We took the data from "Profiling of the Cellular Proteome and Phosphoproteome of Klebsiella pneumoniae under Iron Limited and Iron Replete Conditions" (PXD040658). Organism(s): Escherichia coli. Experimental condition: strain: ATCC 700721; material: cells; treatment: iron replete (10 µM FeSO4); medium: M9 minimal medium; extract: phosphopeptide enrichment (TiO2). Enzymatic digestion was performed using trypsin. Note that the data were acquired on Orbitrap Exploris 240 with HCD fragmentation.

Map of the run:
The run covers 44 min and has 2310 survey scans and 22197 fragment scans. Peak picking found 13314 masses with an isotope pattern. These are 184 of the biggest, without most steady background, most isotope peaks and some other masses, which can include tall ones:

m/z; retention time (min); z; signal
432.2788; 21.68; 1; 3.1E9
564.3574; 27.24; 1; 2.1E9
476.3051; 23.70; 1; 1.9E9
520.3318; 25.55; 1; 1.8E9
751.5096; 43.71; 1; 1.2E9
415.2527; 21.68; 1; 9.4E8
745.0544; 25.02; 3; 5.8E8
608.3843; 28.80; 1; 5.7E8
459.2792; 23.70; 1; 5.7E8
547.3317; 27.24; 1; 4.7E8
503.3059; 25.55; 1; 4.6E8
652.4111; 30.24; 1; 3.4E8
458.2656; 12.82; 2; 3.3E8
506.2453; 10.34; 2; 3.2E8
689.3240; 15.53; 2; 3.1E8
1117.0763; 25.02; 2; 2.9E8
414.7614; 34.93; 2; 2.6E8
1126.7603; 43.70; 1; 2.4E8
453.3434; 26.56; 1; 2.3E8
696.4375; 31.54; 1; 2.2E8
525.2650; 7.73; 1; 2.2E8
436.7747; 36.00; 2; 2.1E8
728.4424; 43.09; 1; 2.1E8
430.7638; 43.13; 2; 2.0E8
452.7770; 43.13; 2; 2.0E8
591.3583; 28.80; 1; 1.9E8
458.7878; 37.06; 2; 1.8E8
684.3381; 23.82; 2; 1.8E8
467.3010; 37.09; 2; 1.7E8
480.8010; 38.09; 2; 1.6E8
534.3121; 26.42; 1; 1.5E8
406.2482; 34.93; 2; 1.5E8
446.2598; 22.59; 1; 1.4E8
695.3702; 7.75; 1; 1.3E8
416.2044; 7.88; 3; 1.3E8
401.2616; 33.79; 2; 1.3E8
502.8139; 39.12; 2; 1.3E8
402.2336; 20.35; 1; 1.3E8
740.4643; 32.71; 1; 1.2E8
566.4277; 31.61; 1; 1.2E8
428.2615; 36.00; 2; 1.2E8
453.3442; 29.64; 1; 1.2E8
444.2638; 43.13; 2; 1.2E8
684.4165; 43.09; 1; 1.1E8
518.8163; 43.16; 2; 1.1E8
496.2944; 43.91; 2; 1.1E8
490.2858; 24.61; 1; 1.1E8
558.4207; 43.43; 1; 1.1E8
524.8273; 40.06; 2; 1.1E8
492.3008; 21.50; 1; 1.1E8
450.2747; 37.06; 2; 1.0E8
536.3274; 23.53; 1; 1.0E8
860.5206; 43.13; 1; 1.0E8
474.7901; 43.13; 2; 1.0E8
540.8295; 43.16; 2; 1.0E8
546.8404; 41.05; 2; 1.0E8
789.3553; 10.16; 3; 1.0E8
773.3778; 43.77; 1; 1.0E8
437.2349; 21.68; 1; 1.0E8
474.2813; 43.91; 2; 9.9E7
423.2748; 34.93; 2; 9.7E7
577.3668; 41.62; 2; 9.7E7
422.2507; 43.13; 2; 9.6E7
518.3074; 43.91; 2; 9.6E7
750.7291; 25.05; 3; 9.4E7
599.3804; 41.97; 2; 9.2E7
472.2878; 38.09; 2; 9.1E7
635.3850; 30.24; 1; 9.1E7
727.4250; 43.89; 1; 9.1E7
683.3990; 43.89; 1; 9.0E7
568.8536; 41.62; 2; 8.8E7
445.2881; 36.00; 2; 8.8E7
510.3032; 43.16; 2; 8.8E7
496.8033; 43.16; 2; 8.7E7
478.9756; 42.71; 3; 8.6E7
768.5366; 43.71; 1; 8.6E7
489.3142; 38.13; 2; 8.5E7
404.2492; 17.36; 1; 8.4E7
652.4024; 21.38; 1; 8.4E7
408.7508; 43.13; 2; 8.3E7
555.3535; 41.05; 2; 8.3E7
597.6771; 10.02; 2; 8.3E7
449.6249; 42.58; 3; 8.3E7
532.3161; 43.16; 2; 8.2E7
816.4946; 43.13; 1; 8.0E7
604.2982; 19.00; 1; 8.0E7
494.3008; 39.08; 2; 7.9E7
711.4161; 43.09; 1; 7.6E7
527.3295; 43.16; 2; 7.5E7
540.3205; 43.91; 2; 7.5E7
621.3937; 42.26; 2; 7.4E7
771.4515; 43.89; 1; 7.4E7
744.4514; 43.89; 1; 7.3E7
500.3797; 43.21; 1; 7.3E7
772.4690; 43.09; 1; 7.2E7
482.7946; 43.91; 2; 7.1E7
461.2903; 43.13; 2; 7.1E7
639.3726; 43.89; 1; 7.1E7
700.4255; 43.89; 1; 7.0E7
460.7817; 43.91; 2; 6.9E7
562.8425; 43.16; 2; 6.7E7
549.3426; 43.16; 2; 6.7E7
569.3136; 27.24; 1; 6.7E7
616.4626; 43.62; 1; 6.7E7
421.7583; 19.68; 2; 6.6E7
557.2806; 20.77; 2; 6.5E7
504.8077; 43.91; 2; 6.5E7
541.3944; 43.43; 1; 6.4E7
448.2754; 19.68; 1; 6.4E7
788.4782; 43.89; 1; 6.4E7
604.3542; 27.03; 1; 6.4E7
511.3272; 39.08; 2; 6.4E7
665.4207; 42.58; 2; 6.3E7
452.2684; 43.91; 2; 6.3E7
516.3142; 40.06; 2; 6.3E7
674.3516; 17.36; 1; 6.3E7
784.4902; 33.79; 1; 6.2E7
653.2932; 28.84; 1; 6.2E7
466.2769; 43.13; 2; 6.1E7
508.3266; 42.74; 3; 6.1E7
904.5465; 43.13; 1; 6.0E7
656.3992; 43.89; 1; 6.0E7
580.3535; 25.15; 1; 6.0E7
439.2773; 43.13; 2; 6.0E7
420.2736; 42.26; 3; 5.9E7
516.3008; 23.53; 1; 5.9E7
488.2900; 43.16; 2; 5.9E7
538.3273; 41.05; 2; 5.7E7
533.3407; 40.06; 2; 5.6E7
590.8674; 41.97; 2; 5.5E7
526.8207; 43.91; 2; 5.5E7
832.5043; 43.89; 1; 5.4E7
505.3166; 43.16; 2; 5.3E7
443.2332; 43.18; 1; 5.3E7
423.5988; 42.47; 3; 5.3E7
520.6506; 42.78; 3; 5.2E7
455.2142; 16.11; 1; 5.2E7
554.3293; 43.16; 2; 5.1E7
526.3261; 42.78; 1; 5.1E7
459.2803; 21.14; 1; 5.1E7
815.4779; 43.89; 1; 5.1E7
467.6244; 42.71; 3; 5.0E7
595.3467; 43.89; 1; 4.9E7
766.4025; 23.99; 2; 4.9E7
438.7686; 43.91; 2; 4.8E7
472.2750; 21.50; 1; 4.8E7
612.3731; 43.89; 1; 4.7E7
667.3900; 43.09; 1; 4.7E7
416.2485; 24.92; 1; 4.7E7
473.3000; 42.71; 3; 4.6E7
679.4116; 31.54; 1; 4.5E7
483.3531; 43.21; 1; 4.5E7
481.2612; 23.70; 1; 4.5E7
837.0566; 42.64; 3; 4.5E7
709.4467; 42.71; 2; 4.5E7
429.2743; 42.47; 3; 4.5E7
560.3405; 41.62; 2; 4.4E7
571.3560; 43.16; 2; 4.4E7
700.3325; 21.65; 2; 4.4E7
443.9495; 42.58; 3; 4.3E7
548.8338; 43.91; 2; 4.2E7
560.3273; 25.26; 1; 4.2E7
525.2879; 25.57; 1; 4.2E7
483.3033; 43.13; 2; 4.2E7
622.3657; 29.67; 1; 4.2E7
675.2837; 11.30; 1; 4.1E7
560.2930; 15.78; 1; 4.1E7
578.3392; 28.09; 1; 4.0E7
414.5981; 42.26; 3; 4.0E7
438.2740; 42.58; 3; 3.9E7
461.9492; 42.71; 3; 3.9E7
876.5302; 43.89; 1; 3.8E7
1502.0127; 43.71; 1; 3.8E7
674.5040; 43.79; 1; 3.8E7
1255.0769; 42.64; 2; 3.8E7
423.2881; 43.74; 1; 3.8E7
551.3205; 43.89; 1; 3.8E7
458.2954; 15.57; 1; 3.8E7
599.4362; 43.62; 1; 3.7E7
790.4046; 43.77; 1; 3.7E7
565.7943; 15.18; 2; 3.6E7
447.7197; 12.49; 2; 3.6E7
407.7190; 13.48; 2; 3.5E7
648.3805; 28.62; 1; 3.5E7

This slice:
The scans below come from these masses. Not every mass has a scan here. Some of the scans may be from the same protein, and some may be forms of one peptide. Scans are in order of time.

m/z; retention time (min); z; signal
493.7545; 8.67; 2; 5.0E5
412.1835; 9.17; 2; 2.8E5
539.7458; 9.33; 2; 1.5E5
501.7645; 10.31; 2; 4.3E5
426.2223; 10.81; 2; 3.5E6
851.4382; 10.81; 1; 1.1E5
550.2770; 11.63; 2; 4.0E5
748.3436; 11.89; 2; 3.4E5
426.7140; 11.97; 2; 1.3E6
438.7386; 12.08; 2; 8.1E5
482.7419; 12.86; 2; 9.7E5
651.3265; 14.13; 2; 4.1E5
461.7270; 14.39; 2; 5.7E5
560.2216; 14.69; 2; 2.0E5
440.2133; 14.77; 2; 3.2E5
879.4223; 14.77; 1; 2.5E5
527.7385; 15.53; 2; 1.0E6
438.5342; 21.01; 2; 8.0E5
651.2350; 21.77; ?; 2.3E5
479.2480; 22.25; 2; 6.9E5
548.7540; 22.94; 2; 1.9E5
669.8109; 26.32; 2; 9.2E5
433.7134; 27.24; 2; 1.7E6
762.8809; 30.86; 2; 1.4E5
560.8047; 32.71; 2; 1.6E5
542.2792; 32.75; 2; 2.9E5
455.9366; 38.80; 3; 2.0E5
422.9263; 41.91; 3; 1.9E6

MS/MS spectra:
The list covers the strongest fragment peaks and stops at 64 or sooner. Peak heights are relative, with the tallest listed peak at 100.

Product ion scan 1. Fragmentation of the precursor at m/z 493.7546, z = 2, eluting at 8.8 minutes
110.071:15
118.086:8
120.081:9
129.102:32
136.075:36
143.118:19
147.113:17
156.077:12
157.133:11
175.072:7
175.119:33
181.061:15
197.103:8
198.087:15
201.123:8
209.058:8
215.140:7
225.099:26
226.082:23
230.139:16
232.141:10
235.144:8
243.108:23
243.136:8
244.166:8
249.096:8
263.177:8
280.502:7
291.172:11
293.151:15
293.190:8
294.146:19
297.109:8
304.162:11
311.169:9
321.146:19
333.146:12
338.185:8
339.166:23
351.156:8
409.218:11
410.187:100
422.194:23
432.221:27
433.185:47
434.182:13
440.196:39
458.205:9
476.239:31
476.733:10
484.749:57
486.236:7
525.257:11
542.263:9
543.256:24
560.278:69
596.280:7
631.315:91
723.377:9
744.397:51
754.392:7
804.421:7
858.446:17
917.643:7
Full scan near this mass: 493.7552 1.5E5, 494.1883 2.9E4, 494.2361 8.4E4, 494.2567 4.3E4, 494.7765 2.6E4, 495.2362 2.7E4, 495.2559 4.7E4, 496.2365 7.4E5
Assignments:
mz,ion
175.119,y1
304.162,y2
432.221,y3
560.278,y4
631.315,y5
744.397,y6
858.446,y7
243.108,b2
542.263,y4-18
543.256,y4-17
225.099,b2-18
226.082,b2-17
338.185,b3-18
339.166,b3-17
409.218,b4-18
484.749,parent-18(2+)
Call: QNLAQQER
ID confidence: 0.99

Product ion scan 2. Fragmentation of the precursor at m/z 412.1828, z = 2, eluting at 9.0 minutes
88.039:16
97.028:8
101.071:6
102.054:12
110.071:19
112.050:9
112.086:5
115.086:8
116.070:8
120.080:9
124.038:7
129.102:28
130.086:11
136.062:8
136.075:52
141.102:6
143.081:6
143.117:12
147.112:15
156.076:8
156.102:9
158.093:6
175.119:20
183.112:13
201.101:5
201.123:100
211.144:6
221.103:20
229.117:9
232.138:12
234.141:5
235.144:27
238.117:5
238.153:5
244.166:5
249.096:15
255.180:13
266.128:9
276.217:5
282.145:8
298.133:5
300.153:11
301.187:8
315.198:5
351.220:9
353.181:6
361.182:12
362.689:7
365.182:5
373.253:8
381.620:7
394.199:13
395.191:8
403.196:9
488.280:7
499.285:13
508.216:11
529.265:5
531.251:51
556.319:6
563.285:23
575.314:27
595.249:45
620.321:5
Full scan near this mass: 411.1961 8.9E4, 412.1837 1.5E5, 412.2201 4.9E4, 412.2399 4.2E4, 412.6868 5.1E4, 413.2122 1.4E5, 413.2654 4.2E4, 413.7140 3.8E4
Assignments:
mz,ion
175.119,y1
232.138,y2
361.182,y3
508.216,y4
595.249,y5
298.133,y5(2+)
229.117,b2
158.093,y1-17
531.251,y5-64
266.128,y5-64(2+)
88.039,a1
201.123,a2
102.054,imm. E
112.086,imm. R-17
Call: DLSM(+15.99)EGR
ID confidence: 0.99

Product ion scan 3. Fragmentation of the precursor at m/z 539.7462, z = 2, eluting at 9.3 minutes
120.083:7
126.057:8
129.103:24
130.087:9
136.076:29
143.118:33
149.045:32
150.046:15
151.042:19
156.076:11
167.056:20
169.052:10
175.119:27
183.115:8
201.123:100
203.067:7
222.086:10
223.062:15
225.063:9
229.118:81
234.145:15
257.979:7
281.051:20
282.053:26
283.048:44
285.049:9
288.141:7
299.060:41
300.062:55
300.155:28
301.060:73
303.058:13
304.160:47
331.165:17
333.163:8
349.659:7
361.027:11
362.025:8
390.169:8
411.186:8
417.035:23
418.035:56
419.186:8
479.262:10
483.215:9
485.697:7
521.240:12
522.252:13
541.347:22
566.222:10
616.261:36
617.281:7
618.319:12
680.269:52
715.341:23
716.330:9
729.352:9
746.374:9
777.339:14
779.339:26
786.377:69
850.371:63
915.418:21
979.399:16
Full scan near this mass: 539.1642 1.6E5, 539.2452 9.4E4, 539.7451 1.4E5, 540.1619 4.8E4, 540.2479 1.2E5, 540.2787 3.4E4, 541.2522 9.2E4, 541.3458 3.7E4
Assignments:
mz,ion
175.119,y1
304.160,y2
419.186,y3
566.222,y4
680.269,y5
779.339,y6
390.169,y6(2+)
850.371,y7
979.399,y8
229.118,b2
300.155,b3
786.377,y7-64
915.418,y8-64
201.123,a2
Call: VEAVNM(+15.99)DER
ID confidence: 0.99

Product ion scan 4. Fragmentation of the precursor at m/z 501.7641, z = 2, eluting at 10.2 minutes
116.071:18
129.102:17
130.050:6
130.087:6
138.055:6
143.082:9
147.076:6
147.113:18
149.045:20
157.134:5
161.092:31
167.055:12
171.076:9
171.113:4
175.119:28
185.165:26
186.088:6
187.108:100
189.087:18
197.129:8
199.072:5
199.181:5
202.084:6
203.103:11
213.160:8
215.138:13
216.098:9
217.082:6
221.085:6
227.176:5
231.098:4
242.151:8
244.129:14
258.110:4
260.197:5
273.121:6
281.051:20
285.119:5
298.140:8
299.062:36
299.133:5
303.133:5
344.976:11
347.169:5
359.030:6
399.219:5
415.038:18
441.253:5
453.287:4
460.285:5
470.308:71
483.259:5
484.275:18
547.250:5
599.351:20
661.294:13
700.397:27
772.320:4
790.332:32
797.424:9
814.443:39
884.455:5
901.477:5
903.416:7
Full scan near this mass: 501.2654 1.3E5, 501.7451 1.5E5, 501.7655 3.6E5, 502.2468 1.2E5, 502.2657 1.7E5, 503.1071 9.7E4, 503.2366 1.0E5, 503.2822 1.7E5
Assignments:
mz,ion
175.119,y1
470.308,y4
599.351,y5
700.397,y6
814.443,y7
901.477,y8
189.087,b2
303.133,b3
453.287,y4-17
797.424,y7-17
884.455,y8-17
171.076,b2-18
285.119,b3-18
161.092,a2
Call: TSNTEPVVR
ID confidence: 0.99
Likely co-fragmented peptide: VLENAEGDR (2+), giving b2 213.160, y3 347.169, y5 547.250, y6 661.294, y7 790.332, y8 903.416

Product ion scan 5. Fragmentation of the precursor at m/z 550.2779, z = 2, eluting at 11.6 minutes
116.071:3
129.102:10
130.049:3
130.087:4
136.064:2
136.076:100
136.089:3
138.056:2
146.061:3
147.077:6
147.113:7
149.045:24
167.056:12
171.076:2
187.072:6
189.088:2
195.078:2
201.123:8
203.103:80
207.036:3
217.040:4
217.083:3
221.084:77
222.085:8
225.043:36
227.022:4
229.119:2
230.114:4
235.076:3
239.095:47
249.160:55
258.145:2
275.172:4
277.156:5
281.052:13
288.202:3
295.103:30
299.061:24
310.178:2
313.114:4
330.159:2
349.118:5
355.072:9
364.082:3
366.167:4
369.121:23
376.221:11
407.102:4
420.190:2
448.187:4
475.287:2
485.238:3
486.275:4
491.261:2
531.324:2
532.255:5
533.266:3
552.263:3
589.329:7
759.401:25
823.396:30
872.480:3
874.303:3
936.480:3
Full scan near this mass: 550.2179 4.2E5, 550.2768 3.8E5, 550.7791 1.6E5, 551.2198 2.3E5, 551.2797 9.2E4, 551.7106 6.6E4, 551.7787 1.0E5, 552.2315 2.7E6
Assignments:
mz,ion
147.113,y1
275.172,y2
376.221,y3
475.287,y4
589.329,y5
823.396,y7
936.480,y8
277.156,b2
129.102,y1-18
130.087,y1-17
258.145,y2-17
759.401,y7-64
872.480,y8-64
249.160,a2
349.118,int SM(+15.99)N
448.187,int SM(+15.99)NV
136.076,imm. Y
Call: YISM(+15.99)NVTQK
ID confidence: 0.95

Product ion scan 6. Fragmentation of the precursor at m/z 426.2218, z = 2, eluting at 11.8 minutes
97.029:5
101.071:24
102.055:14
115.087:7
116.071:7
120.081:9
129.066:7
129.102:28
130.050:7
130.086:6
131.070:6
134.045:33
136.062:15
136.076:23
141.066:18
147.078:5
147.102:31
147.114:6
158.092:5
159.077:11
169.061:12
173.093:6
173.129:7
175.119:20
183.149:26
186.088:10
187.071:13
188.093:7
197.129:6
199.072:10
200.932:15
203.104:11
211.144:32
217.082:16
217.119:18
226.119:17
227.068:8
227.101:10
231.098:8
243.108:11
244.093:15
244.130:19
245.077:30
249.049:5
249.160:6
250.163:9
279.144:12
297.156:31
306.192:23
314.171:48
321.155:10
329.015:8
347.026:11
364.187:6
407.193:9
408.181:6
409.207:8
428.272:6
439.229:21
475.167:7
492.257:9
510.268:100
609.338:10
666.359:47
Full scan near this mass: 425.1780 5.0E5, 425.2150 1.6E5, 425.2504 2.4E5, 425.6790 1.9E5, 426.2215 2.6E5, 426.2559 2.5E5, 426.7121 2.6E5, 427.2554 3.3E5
Assignments:
mz,ion
175.119,y1
439.229,y3
510.268,y4
609.338,y5
666.359,y6
186.088,b2
243.108,b3
321.155,y2-17
492.257,y4-18
169.061,b2-17
158.092,a2
136.076,imm. Y
Call: ANGVATYR
ID confidence: 0.99

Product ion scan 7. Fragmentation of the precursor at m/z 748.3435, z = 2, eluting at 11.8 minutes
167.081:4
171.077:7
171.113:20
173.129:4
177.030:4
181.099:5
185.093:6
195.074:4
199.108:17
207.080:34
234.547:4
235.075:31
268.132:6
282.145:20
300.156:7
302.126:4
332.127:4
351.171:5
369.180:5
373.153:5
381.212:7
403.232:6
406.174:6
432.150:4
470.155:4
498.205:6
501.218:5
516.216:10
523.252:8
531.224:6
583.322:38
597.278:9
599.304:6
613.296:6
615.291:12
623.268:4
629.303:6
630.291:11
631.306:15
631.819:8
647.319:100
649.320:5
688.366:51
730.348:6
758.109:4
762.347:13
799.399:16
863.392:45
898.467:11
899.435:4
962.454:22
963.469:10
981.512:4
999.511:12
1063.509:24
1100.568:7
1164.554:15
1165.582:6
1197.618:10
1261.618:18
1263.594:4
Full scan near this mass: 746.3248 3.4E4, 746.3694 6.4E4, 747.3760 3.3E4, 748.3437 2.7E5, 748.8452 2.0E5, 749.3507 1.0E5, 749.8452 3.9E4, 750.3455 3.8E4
Assignments:
mz,ion
403.232,y3
647.319,y5
762.347,y6
863.392,y7
962.454,y8
1063.509,y9
1164.554,y10
1261.618,y11
631.306,y11(2+)
235.075,b2
332.127,b3
583.322,y5-64
630.291,y5-17
799.399,y7-64
898.467,y8-64
999.511,y9-64
523.252,y9-18(2+)
1197.618,y11-64
171.077,b2-64
369.180,b4-64
516.216,b5-18
207.080,a2
167.081,int SP-18
171.113,int PT-28
181.099,int PT-18
185.093,int SP
199.108,int PT
282.145,int PTT-18
300.156,int PTT
373.153,int PM(+15.99)Q
Call: M(+15.99)SPTTVTDPM(+15.99)QQK
ID confidence: 0.99

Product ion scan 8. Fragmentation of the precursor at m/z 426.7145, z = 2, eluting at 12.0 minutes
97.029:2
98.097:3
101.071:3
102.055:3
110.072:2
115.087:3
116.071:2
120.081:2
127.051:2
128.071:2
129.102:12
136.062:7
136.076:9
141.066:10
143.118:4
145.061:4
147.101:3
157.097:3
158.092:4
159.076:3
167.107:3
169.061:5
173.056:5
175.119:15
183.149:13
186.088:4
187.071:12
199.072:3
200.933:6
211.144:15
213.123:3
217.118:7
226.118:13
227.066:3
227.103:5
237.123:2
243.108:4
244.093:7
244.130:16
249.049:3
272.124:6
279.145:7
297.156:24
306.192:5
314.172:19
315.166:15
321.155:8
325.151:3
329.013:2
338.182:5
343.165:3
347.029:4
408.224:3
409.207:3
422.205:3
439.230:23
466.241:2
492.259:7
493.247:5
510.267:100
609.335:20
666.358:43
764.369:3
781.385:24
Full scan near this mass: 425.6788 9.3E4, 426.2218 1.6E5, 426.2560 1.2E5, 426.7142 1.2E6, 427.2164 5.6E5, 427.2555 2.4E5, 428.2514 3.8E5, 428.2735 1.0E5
Relative to scan 6, this peptide measures about 0.99 Da heavier. The peaks in common include scan 6's y1, y3, y4, y5 and y6. Moved by the same mass: that scan's b2 to 187.071, b3 to 244.093.
Assignments:
mz,ion
175.119,y1
338.182,y2
439.230,y3
510.267,y4
609.335,y5
666.358,y6
781.385,y7
187.071,b2
244.093,b3
343.165,b4
158.092,y1-17
321.155,y2-17
422.205,y3-17
492.259,y4-18
169.061,b2-18
227.066,b3-17
325.151,b4-18
159.076,a2
315.166,a4
129.102,int GV-28
145.061,int N(+0.98)G-28
157.097,int GV
173.056,int N(+0.98)G
272.124,int N(+0.98)GV
136.076,imm. Y
Call: AN(+0.98)GVATYR
ID confidence: 0.99

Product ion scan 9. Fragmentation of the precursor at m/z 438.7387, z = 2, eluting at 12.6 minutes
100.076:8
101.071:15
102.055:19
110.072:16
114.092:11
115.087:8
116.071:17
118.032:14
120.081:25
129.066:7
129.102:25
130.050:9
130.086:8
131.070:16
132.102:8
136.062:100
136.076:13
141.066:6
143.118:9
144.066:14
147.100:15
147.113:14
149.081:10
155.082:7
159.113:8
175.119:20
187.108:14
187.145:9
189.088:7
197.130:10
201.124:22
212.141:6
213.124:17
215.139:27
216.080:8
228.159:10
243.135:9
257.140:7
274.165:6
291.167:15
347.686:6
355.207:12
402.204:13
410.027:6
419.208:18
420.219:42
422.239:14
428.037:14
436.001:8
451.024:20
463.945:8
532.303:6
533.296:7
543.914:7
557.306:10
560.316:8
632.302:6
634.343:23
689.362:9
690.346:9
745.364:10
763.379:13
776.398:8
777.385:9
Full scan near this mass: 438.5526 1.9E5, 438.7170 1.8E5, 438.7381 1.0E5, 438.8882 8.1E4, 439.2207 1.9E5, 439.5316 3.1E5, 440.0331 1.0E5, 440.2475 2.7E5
Assignments:
mz,ion
147.113,y1
291.167,y3
533.296,y5
634.343,y6
763.379,y7
243.135,b2
129.102,y1-18
130.086,y1-17
402.204,y4-18
215.139,a2
102.055,imm. E
Call: LETIEGSK
ID confidence: 0.99

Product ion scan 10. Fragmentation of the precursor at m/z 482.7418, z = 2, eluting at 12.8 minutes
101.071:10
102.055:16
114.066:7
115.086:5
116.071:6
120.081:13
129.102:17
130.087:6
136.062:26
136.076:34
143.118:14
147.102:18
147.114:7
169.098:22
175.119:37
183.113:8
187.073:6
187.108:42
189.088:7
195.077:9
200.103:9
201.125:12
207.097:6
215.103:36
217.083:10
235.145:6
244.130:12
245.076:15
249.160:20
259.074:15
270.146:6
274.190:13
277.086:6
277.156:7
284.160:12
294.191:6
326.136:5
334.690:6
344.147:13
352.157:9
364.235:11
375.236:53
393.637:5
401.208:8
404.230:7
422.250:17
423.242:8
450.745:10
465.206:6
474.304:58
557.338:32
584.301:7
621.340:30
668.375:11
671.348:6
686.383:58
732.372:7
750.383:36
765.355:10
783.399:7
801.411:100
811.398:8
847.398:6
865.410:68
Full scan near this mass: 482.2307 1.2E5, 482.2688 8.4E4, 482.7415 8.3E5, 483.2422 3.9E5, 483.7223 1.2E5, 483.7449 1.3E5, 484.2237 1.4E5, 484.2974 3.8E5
Assignments:
mz,ion
175.119,y1
274.190,y2
375.236,y3
474.304,y4
621.340,y5
750.383,y6
865.410,y7
215.103,b2
344.147,b3
557.338,y5-64
686.383,y6-64
732.372,y6-18
801.411,y7-64
847.398,y7-18
326.136,b3-18
187.108,a2
450.745,parent-64(2+)
102.055,imm. E
Call: VDEM(+15.99)VTVR
ID confidence: 0.99

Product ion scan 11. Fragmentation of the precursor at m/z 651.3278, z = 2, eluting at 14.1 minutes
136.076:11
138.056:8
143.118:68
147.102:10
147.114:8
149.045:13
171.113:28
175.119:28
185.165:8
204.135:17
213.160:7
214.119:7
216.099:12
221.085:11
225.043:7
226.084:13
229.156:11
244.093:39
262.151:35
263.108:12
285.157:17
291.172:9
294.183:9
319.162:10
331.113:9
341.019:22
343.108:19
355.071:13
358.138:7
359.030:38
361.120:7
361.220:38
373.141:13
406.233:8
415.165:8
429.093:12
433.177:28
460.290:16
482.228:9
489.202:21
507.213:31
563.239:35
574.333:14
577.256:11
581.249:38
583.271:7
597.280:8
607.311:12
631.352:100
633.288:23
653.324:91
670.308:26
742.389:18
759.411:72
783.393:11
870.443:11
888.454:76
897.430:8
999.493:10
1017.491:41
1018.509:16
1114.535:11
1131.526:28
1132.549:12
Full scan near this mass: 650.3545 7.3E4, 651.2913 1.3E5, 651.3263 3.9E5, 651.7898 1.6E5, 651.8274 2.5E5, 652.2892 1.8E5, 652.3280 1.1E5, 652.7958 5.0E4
Assignments:
mz,ion
175.119,y1
262.151,y2
361.220,y3
460.290,y4
574.333,y5
631.352,y6
759.411,y7
888.454,y8
1017.491,y9
171.113,b2
285.157,b3
742.389,y7-17
870.443,y8-18
999.493,y9-18
143.118,a2
214.119,int NV
216.099,int NE-28
226.084,int NE-18
244.093,int NE
Call: GLNEEQGNVVSR
ID confidence: 0.99

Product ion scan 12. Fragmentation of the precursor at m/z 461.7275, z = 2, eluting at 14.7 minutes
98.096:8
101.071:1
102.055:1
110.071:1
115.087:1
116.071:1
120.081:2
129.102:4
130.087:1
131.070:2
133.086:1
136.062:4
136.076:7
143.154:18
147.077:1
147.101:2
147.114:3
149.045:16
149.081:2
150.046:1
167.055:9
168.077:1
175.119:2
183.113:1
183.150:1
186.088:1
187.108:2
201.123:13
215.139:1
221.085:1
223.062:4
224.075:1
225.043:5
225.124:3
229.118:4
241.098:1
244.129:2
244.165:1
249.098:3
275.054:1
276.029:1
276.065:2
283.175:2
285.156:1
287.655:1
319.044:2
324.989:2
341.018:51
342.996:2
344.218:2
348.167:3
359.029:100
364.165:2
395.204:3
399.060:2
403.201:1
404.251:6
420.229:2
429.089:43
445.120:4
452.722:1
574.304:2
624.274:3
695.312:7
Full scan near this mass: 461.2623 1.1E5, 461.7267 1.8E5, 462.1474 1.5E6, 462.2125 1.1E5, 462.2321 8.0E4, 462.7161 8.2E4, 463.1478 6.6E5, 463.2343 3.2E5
Assignments:
mz,ion
147.114,y1
364.165,y3
574.304,y5
287.655,y5(2+)
186.088,b2
129.102,y1-18
130.087,y1-17
168.077,b2-18
101.071,a1
452.722,parent-18(2+)
136.076,imm. Y
Call: QGYPIGC(+57.02)K
ID confidence: 0.90

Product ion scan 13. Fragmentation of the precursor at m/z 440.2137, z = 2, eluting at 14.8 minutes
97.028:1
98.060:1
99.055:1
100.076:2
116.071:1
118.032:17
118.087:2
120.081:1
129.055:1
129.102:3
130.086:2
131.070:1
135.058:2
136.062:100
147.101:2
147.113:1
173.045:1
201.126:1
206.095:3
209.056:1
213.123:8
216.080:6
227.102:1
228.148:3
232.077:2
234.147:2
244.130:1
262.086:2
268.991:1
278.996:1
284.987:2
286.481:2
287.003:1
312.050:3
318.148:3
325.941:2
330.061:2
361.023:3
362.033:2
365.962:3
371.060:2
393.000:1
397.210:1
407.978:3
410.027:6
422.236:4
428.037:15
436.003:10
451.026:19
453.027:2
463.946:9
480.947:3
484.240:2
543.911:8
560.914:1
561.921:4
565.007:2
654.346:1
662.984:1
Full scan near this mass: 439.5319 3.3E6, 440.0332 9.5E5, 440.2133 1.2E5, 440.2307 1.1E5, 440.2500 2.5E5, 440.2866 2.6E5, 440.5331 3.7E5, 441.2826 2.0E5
Assignments:
mz,ion
147.113,y1
234.147,y2
397.210,y3
484.240,y4
654.346,y6
129.102,y1-18
130.086,y1-17
209.056,b2-17
Call: (-17.03)-QNGISYSK
ID confidence: 0.90

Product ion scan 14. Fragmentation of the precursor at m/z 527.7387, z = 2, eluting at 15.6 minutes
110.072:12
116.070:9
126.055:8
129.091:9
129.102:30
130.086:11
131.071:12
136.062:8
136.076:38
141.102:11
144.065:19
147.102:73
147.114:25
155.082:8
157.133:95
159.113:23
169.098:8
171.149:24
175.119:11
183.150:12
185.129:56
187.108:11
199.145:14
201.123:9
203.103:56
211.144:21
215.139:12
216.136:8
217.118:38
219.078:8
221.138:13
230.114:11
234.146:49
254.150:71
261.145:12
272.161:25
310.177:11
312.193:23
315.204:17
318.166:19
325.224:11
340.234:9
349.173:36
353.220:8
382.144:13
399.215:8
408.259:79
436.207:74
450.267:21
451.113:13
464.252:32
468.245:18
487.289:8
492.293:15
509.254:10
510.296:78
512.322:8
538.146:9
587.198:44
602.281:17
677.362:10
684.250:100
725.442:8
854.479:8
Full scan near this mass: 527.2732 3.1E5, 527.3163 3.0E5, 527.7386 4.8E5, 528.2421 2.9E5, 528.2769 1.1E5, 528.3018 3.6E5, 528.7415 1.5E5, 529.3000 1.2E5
Assignments:
mz,ion
147.114,y1
234.146,y2
349.173,y3
436.207,y4
587.198,y5
684.250,y6
185.129,b2
272.161,b3
129.102,y1-18
130.086,y1-17
216.136,y2-18
217.118,y2-17
254.150,b3-18
353.220,b4-18
450.267,b5-18
157.133,a2
159.113,int SV-28
169.098,int SV-18
187.108,int SV
201.123,int LS
451.113,int PC(+47.98)SD
538.146,int PC(+47.98)SDS
Call: ALSVPC(+47.98)SDSK
ID confidence: 0.90

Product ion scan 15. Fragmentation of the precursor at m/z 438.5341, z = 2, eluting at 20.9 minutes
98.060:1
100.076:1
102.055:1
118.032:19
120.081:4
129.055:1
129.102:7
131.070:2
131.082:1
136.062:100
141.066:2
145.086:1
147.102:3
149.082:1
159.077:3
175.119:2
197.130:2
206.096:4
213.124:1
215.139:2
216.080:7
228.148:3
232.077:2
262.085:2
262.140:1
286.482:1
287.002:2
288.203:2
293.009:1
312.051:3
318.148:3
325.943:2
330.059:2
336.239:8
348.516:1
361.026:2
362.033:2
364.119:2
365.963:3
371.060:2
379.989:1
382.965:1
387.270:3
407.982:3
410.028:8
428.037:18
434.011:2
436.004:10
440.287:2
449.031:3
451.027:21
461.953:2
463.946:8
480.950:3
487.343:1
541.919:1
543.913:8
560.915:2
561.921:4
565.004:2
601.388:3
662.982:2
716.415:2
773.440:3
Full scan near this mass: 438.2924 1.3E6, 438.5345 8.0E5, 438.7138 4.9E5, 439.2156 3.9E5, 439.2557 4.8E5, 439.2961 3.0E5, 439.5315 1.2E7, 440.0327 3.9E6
Assignments: none made
Call: unidentified

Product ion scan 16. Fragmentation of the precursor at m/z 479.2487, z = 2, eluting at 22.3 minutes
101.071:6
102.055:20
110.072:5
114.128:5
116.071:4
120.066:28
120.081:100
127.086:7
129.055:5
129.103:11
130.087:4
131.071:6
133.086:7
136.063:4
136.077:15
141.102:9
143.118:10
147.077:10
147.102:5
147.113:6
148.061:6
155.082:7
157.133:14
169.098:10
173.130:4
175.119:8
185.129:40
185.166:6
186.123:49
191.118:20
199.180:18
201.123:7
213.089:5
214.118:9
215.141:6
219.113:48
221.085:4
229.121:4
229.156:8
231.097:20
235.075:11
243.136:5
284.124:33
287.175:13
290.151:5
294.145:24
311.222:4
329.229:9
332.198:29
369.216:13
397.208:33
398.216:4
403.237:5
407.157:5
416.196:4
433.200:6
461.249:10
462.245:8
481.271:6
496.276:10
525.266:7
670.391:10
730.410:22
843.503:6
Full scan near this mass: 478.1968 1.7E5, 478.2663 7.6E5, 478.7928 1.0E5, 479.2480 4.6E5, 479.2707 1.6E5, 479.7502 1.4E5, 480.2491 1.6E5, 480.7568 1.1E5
Assignments: none made
Call: unidentified

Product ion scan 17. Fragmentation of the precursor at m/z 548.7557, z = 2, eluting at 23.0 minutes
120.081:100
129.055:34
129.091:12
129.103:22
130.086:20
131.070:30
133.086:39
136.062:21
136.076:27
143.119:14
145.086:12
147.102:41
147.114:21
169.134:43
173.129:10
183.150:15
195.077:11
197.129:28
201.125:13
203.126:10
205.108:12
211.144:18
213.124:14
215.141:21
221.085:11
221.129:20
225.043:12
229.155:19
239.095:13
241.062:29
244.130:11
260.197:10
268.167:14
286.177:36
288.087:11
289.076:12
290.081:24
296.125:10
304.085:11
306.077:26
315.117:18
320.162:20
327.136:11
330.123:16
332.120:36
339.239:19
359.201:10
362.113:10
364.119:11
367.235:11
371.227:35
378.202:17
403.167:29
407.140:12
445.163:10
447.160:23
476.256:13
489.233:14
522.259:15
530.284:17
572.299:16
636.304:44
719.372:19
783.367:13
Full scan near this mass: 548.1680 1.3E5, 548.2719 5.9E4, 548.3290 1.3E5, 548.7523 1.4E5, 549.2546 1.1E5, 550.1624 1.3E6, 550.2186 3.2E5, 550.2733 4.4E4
Assignments:
mz,ion
147.114,y1
260.197,y2
522.259,y4
636.304,y5
783.367,y6
129.103,y1-18
130.086,y1-17
719.372,y6-64
195.077,b2-18
296.125,b3-18
120.081,imm. F
Call: (-17.03)-QTTFNDM(+15.99)IK
ID confidence: 0.99

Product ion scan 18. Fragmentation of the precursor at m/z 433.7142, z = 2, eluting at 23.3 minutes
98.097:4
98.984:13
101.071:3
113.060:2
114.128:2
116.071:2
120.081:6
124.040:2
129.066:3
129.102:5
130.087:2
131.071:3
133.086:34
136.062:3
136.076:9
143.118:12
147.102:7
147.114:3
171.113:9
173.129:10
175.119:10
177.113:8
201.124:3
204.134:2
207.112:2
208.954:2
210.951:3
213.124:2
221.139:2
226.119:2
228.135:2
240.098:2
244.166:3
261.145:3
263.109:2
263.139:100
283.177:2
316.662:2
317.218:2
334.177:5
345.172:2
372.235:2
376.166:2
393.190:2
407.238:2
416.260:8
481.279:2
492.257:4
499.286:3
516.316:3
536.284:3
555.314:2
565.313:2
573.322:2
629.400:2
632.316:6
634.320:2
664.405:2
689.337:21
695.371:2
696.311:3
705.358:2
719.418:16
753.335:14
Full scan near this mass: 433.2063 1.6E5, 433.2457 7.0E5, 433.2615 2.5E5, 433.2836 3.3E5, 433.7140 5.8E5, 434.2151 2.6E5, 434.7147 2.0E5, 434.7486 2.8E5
Assignments:
mz,ion
175.119,y1
393.190,y2
492.257,y3
696.311,y5
753.335,y6
171.113,b2
228.135,b3
632.316,y5-64
689.337,y6-64
143.118,a2
Call: LGGM(+15.99)VW(+31.99)R
ID confidence: 0.40
Competing matches: none of these, 0.60

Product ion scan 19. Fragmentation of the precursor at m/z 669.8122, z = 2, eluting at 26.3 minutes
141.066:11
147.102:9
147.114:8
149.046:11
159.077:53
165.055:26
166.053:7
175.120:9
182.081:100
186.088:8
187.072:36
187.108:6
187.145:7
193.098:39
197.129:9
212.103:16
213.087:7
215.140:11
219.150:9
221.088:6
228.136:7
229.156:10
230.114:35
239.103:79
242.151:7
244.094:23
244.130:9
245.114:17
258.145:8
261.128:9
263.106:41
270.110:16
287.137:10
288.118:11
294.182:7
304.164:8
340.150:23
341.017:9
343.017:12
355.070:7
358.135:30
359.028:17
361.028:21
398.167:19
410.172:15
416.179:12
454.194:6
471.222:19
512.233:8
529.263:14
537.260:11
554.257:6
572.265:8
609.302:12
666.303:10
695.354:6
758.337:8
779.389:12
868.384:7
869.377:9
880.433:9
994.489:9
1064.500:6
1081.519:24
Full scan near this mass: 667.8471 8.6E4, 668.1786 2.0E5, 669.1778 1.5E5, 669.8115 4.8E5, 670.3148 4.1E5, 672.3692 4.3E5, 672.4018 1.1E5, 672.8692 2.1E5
Assignments:
mz,ion
182.081,y1
239.103,y2
340.150,y3
187.072,b2
288.118,b3
416.179,b4
529.263,b5
758.337,b7
270.110,b3-18
398.167,b4-18
512.233,b5-17
868.384,b8-18
159.077,a2
358.135,int NDQ
471.222,int QIND
Call: GETQINDQLTGY
ID confidence: 0.99

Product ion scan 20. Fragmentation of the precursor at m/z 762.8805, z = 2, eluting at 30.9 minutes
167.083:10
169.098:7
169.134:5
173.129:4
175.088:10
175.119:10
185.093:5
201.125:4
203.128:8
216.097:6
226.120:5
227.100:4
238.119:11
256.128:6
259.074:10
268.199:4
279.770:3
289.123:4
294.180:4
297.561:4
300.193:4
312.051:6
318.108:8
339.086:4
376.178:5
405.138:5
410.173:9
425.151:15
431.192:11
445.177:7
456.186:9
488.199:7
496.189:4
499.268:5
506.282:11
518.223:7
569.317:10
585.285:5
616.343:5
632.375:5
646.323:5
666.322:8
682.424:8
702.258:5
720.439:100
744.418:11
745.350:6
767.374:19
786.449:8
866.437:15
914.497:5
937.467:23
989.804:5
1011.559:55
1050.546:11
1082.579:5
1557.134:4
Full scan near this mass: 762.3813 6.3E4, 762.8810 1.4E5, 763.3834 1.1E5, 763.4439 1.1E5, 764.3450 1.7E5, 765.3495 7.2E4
Assignments:
mz,ion
175.119,y1
616.343,y5
786.449,y7
914.497,y8
1011.559,y9
506.282,y9(2+)
1082.579,y10
259.074,b2
425.151,b4-18
496.189,b5-18
238.119,int PSA-18
256.128,int PSA
Call: (-17.03)-QM(+15.99)PSAPQGLEQLAR
ID confidence: 0.99

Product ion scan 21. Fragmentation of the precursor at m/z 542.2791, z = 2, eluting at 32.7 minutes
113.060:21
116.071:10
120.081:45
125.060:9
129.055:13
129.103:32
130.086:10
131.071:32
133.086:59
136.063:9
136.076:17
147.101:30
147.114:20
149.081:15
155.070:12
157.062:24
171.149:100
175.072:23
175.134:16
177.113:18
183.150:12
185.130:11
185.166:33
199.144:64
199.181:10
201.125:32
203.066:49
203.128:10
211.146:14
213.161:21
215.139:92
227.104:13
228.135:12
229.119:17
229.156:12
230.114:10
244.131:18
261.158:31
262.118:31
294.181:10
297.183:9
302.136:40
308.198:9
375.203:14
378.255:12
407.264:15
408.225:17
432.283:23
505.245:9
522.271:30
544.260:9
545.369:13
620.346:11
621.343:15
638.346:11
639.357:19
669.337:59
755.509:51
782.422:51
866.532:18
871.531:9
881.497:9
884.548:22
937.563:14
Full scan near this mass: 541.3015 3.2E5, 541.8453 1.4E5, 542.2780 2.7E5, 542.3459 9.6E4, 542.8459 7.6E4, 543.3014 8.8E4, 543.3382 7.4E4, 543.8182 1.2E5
Assignments:
mz,ion
147.114,y1
261.158,y2
408.225,y3
522.271,y4
669.337,y5
782.422,y6
881.497,y7
203.066,b2
302.136,b3
129.103,y1-18
130.086,y1-17
244.131,y2-17
505.245,y4-17
175.072,a2
375.203,int LFN
120.081,imm. F
Call: SDVLFNFNK
ID confidence: 0.99
Likely co-fragmented peptide: VVEPLITLAK (2+), giving b2 199.144, y4 432.283, y5 545.369, y7 755.509, y8 884.548

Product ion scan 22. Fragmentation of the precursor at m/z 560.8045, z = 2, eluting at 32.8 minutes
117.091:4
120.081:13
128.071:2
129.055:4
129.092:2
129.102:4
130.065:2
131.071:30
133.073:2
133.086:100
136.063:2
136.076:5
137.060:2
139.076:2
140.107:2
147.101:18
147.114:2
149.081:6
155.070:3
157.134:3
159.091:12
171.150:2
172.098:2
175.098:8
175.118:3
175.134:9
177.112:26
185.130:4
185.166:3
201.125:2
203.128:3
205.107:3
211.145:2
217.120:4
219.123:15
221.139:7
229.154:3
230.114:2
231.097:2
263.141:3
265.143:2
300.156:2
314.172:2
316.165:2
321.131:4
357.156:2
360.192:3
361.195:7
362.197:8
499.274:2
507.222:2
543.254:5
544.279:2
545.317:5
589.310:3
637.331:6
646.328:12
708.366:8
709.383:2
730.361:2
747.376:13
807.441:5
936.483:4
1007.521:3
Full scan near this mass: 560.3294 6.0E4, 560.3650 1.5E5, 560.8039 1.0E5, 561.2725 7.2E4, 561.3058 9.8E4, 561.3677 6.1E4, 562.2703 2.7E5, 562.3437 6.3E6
Assignments:
mz,ion
175.118,y1
637.331,y5
708.366,y6
807.441,y7
936.483,y8
1007.521,y9
185.130,b2
314.172,b3
157.134,a2
136.076,imm. Y
Call: LAEVAGEYLR
ID confidence: 0.90

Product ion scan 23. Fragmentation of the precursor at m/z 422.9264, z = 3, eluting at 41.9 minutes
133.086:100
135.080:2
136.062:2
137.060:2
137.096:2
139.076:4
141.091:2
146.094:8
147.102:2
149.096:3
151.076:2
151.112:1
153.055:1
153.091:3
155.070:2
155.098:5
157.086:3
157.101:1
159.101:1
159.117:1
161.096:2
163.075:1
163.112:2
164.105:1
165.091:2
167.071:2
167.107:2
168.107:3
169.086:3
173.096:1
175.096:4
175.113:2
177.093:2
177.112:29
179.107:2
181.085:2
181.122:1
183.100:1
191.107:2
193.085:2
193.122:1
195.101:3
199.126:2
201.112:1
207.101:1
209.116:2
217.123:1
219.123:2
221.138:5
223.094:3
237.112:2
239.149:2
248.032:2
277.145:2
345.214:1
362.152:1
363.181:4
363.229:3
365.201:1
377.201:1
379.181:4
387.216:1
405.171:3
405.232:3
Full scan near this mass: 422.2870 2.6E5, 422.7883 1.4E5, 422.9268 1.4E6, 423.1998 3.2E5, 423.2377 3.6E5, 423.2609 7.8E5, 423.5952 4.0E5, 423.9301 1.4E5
Assignments: none made
Call: unidentified

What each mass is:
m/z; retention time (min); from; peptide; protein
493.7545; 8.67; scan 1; QNLAQQER; -
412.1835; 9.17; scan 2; DLSM(+15.99)EGR; -
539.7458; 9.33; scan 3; VEAVNM(+15.99)DER; -
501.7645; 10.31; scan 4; TSNTEPVVR; -
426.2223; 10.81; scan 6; ANGVATYR; -
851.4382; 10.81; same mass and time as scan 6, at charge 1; ANGVATYR; -
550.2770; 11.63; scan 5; YISM(+15.99)NVTQK; -
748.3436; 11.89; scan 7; M(+15.99)SPTTVTDPM(+15.99)QQK; -
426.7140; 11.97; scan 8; AN(+0.98)GVATYR; -
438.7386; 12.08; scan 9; LETIEGSK; -
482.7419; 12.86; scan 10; VDEM(+15.99)VTVR; -
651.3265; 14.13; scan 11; GLNEEQGNVVSR; nupC
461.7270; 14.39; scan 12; QGYPIGC(+57.02)K; -
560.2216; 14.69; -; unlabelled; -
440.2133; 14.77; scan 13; (-17.03)-QNGISYSK; rplT
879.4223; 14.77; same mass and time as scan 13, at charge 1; (-17.03)-QNGISYSK; rplT
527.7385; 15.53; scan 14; ALSVPC(+47.98)SDSK; -
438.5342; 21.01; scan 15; unlabelled; -
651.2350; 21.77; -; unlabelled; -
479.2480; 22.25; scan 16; unlabelled; -
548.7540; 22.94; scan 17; (-17.03)-QTTFNDM(+15.99)IK; -
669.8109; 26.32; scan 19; GETQINDQLTGY; -
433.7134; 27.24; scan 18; LGGM(+15.99)VW(+31.99)R (only a guess); -
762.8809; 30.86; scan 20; (-17.03)-QM(+15.99)PSAPQGLEQLAR; -
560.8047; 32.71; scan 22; LAEVAGEYLR; -
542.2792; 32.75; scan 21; SDVLFNFNK; -
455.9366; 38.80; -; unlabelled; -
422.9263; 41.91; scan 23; unlabelled; -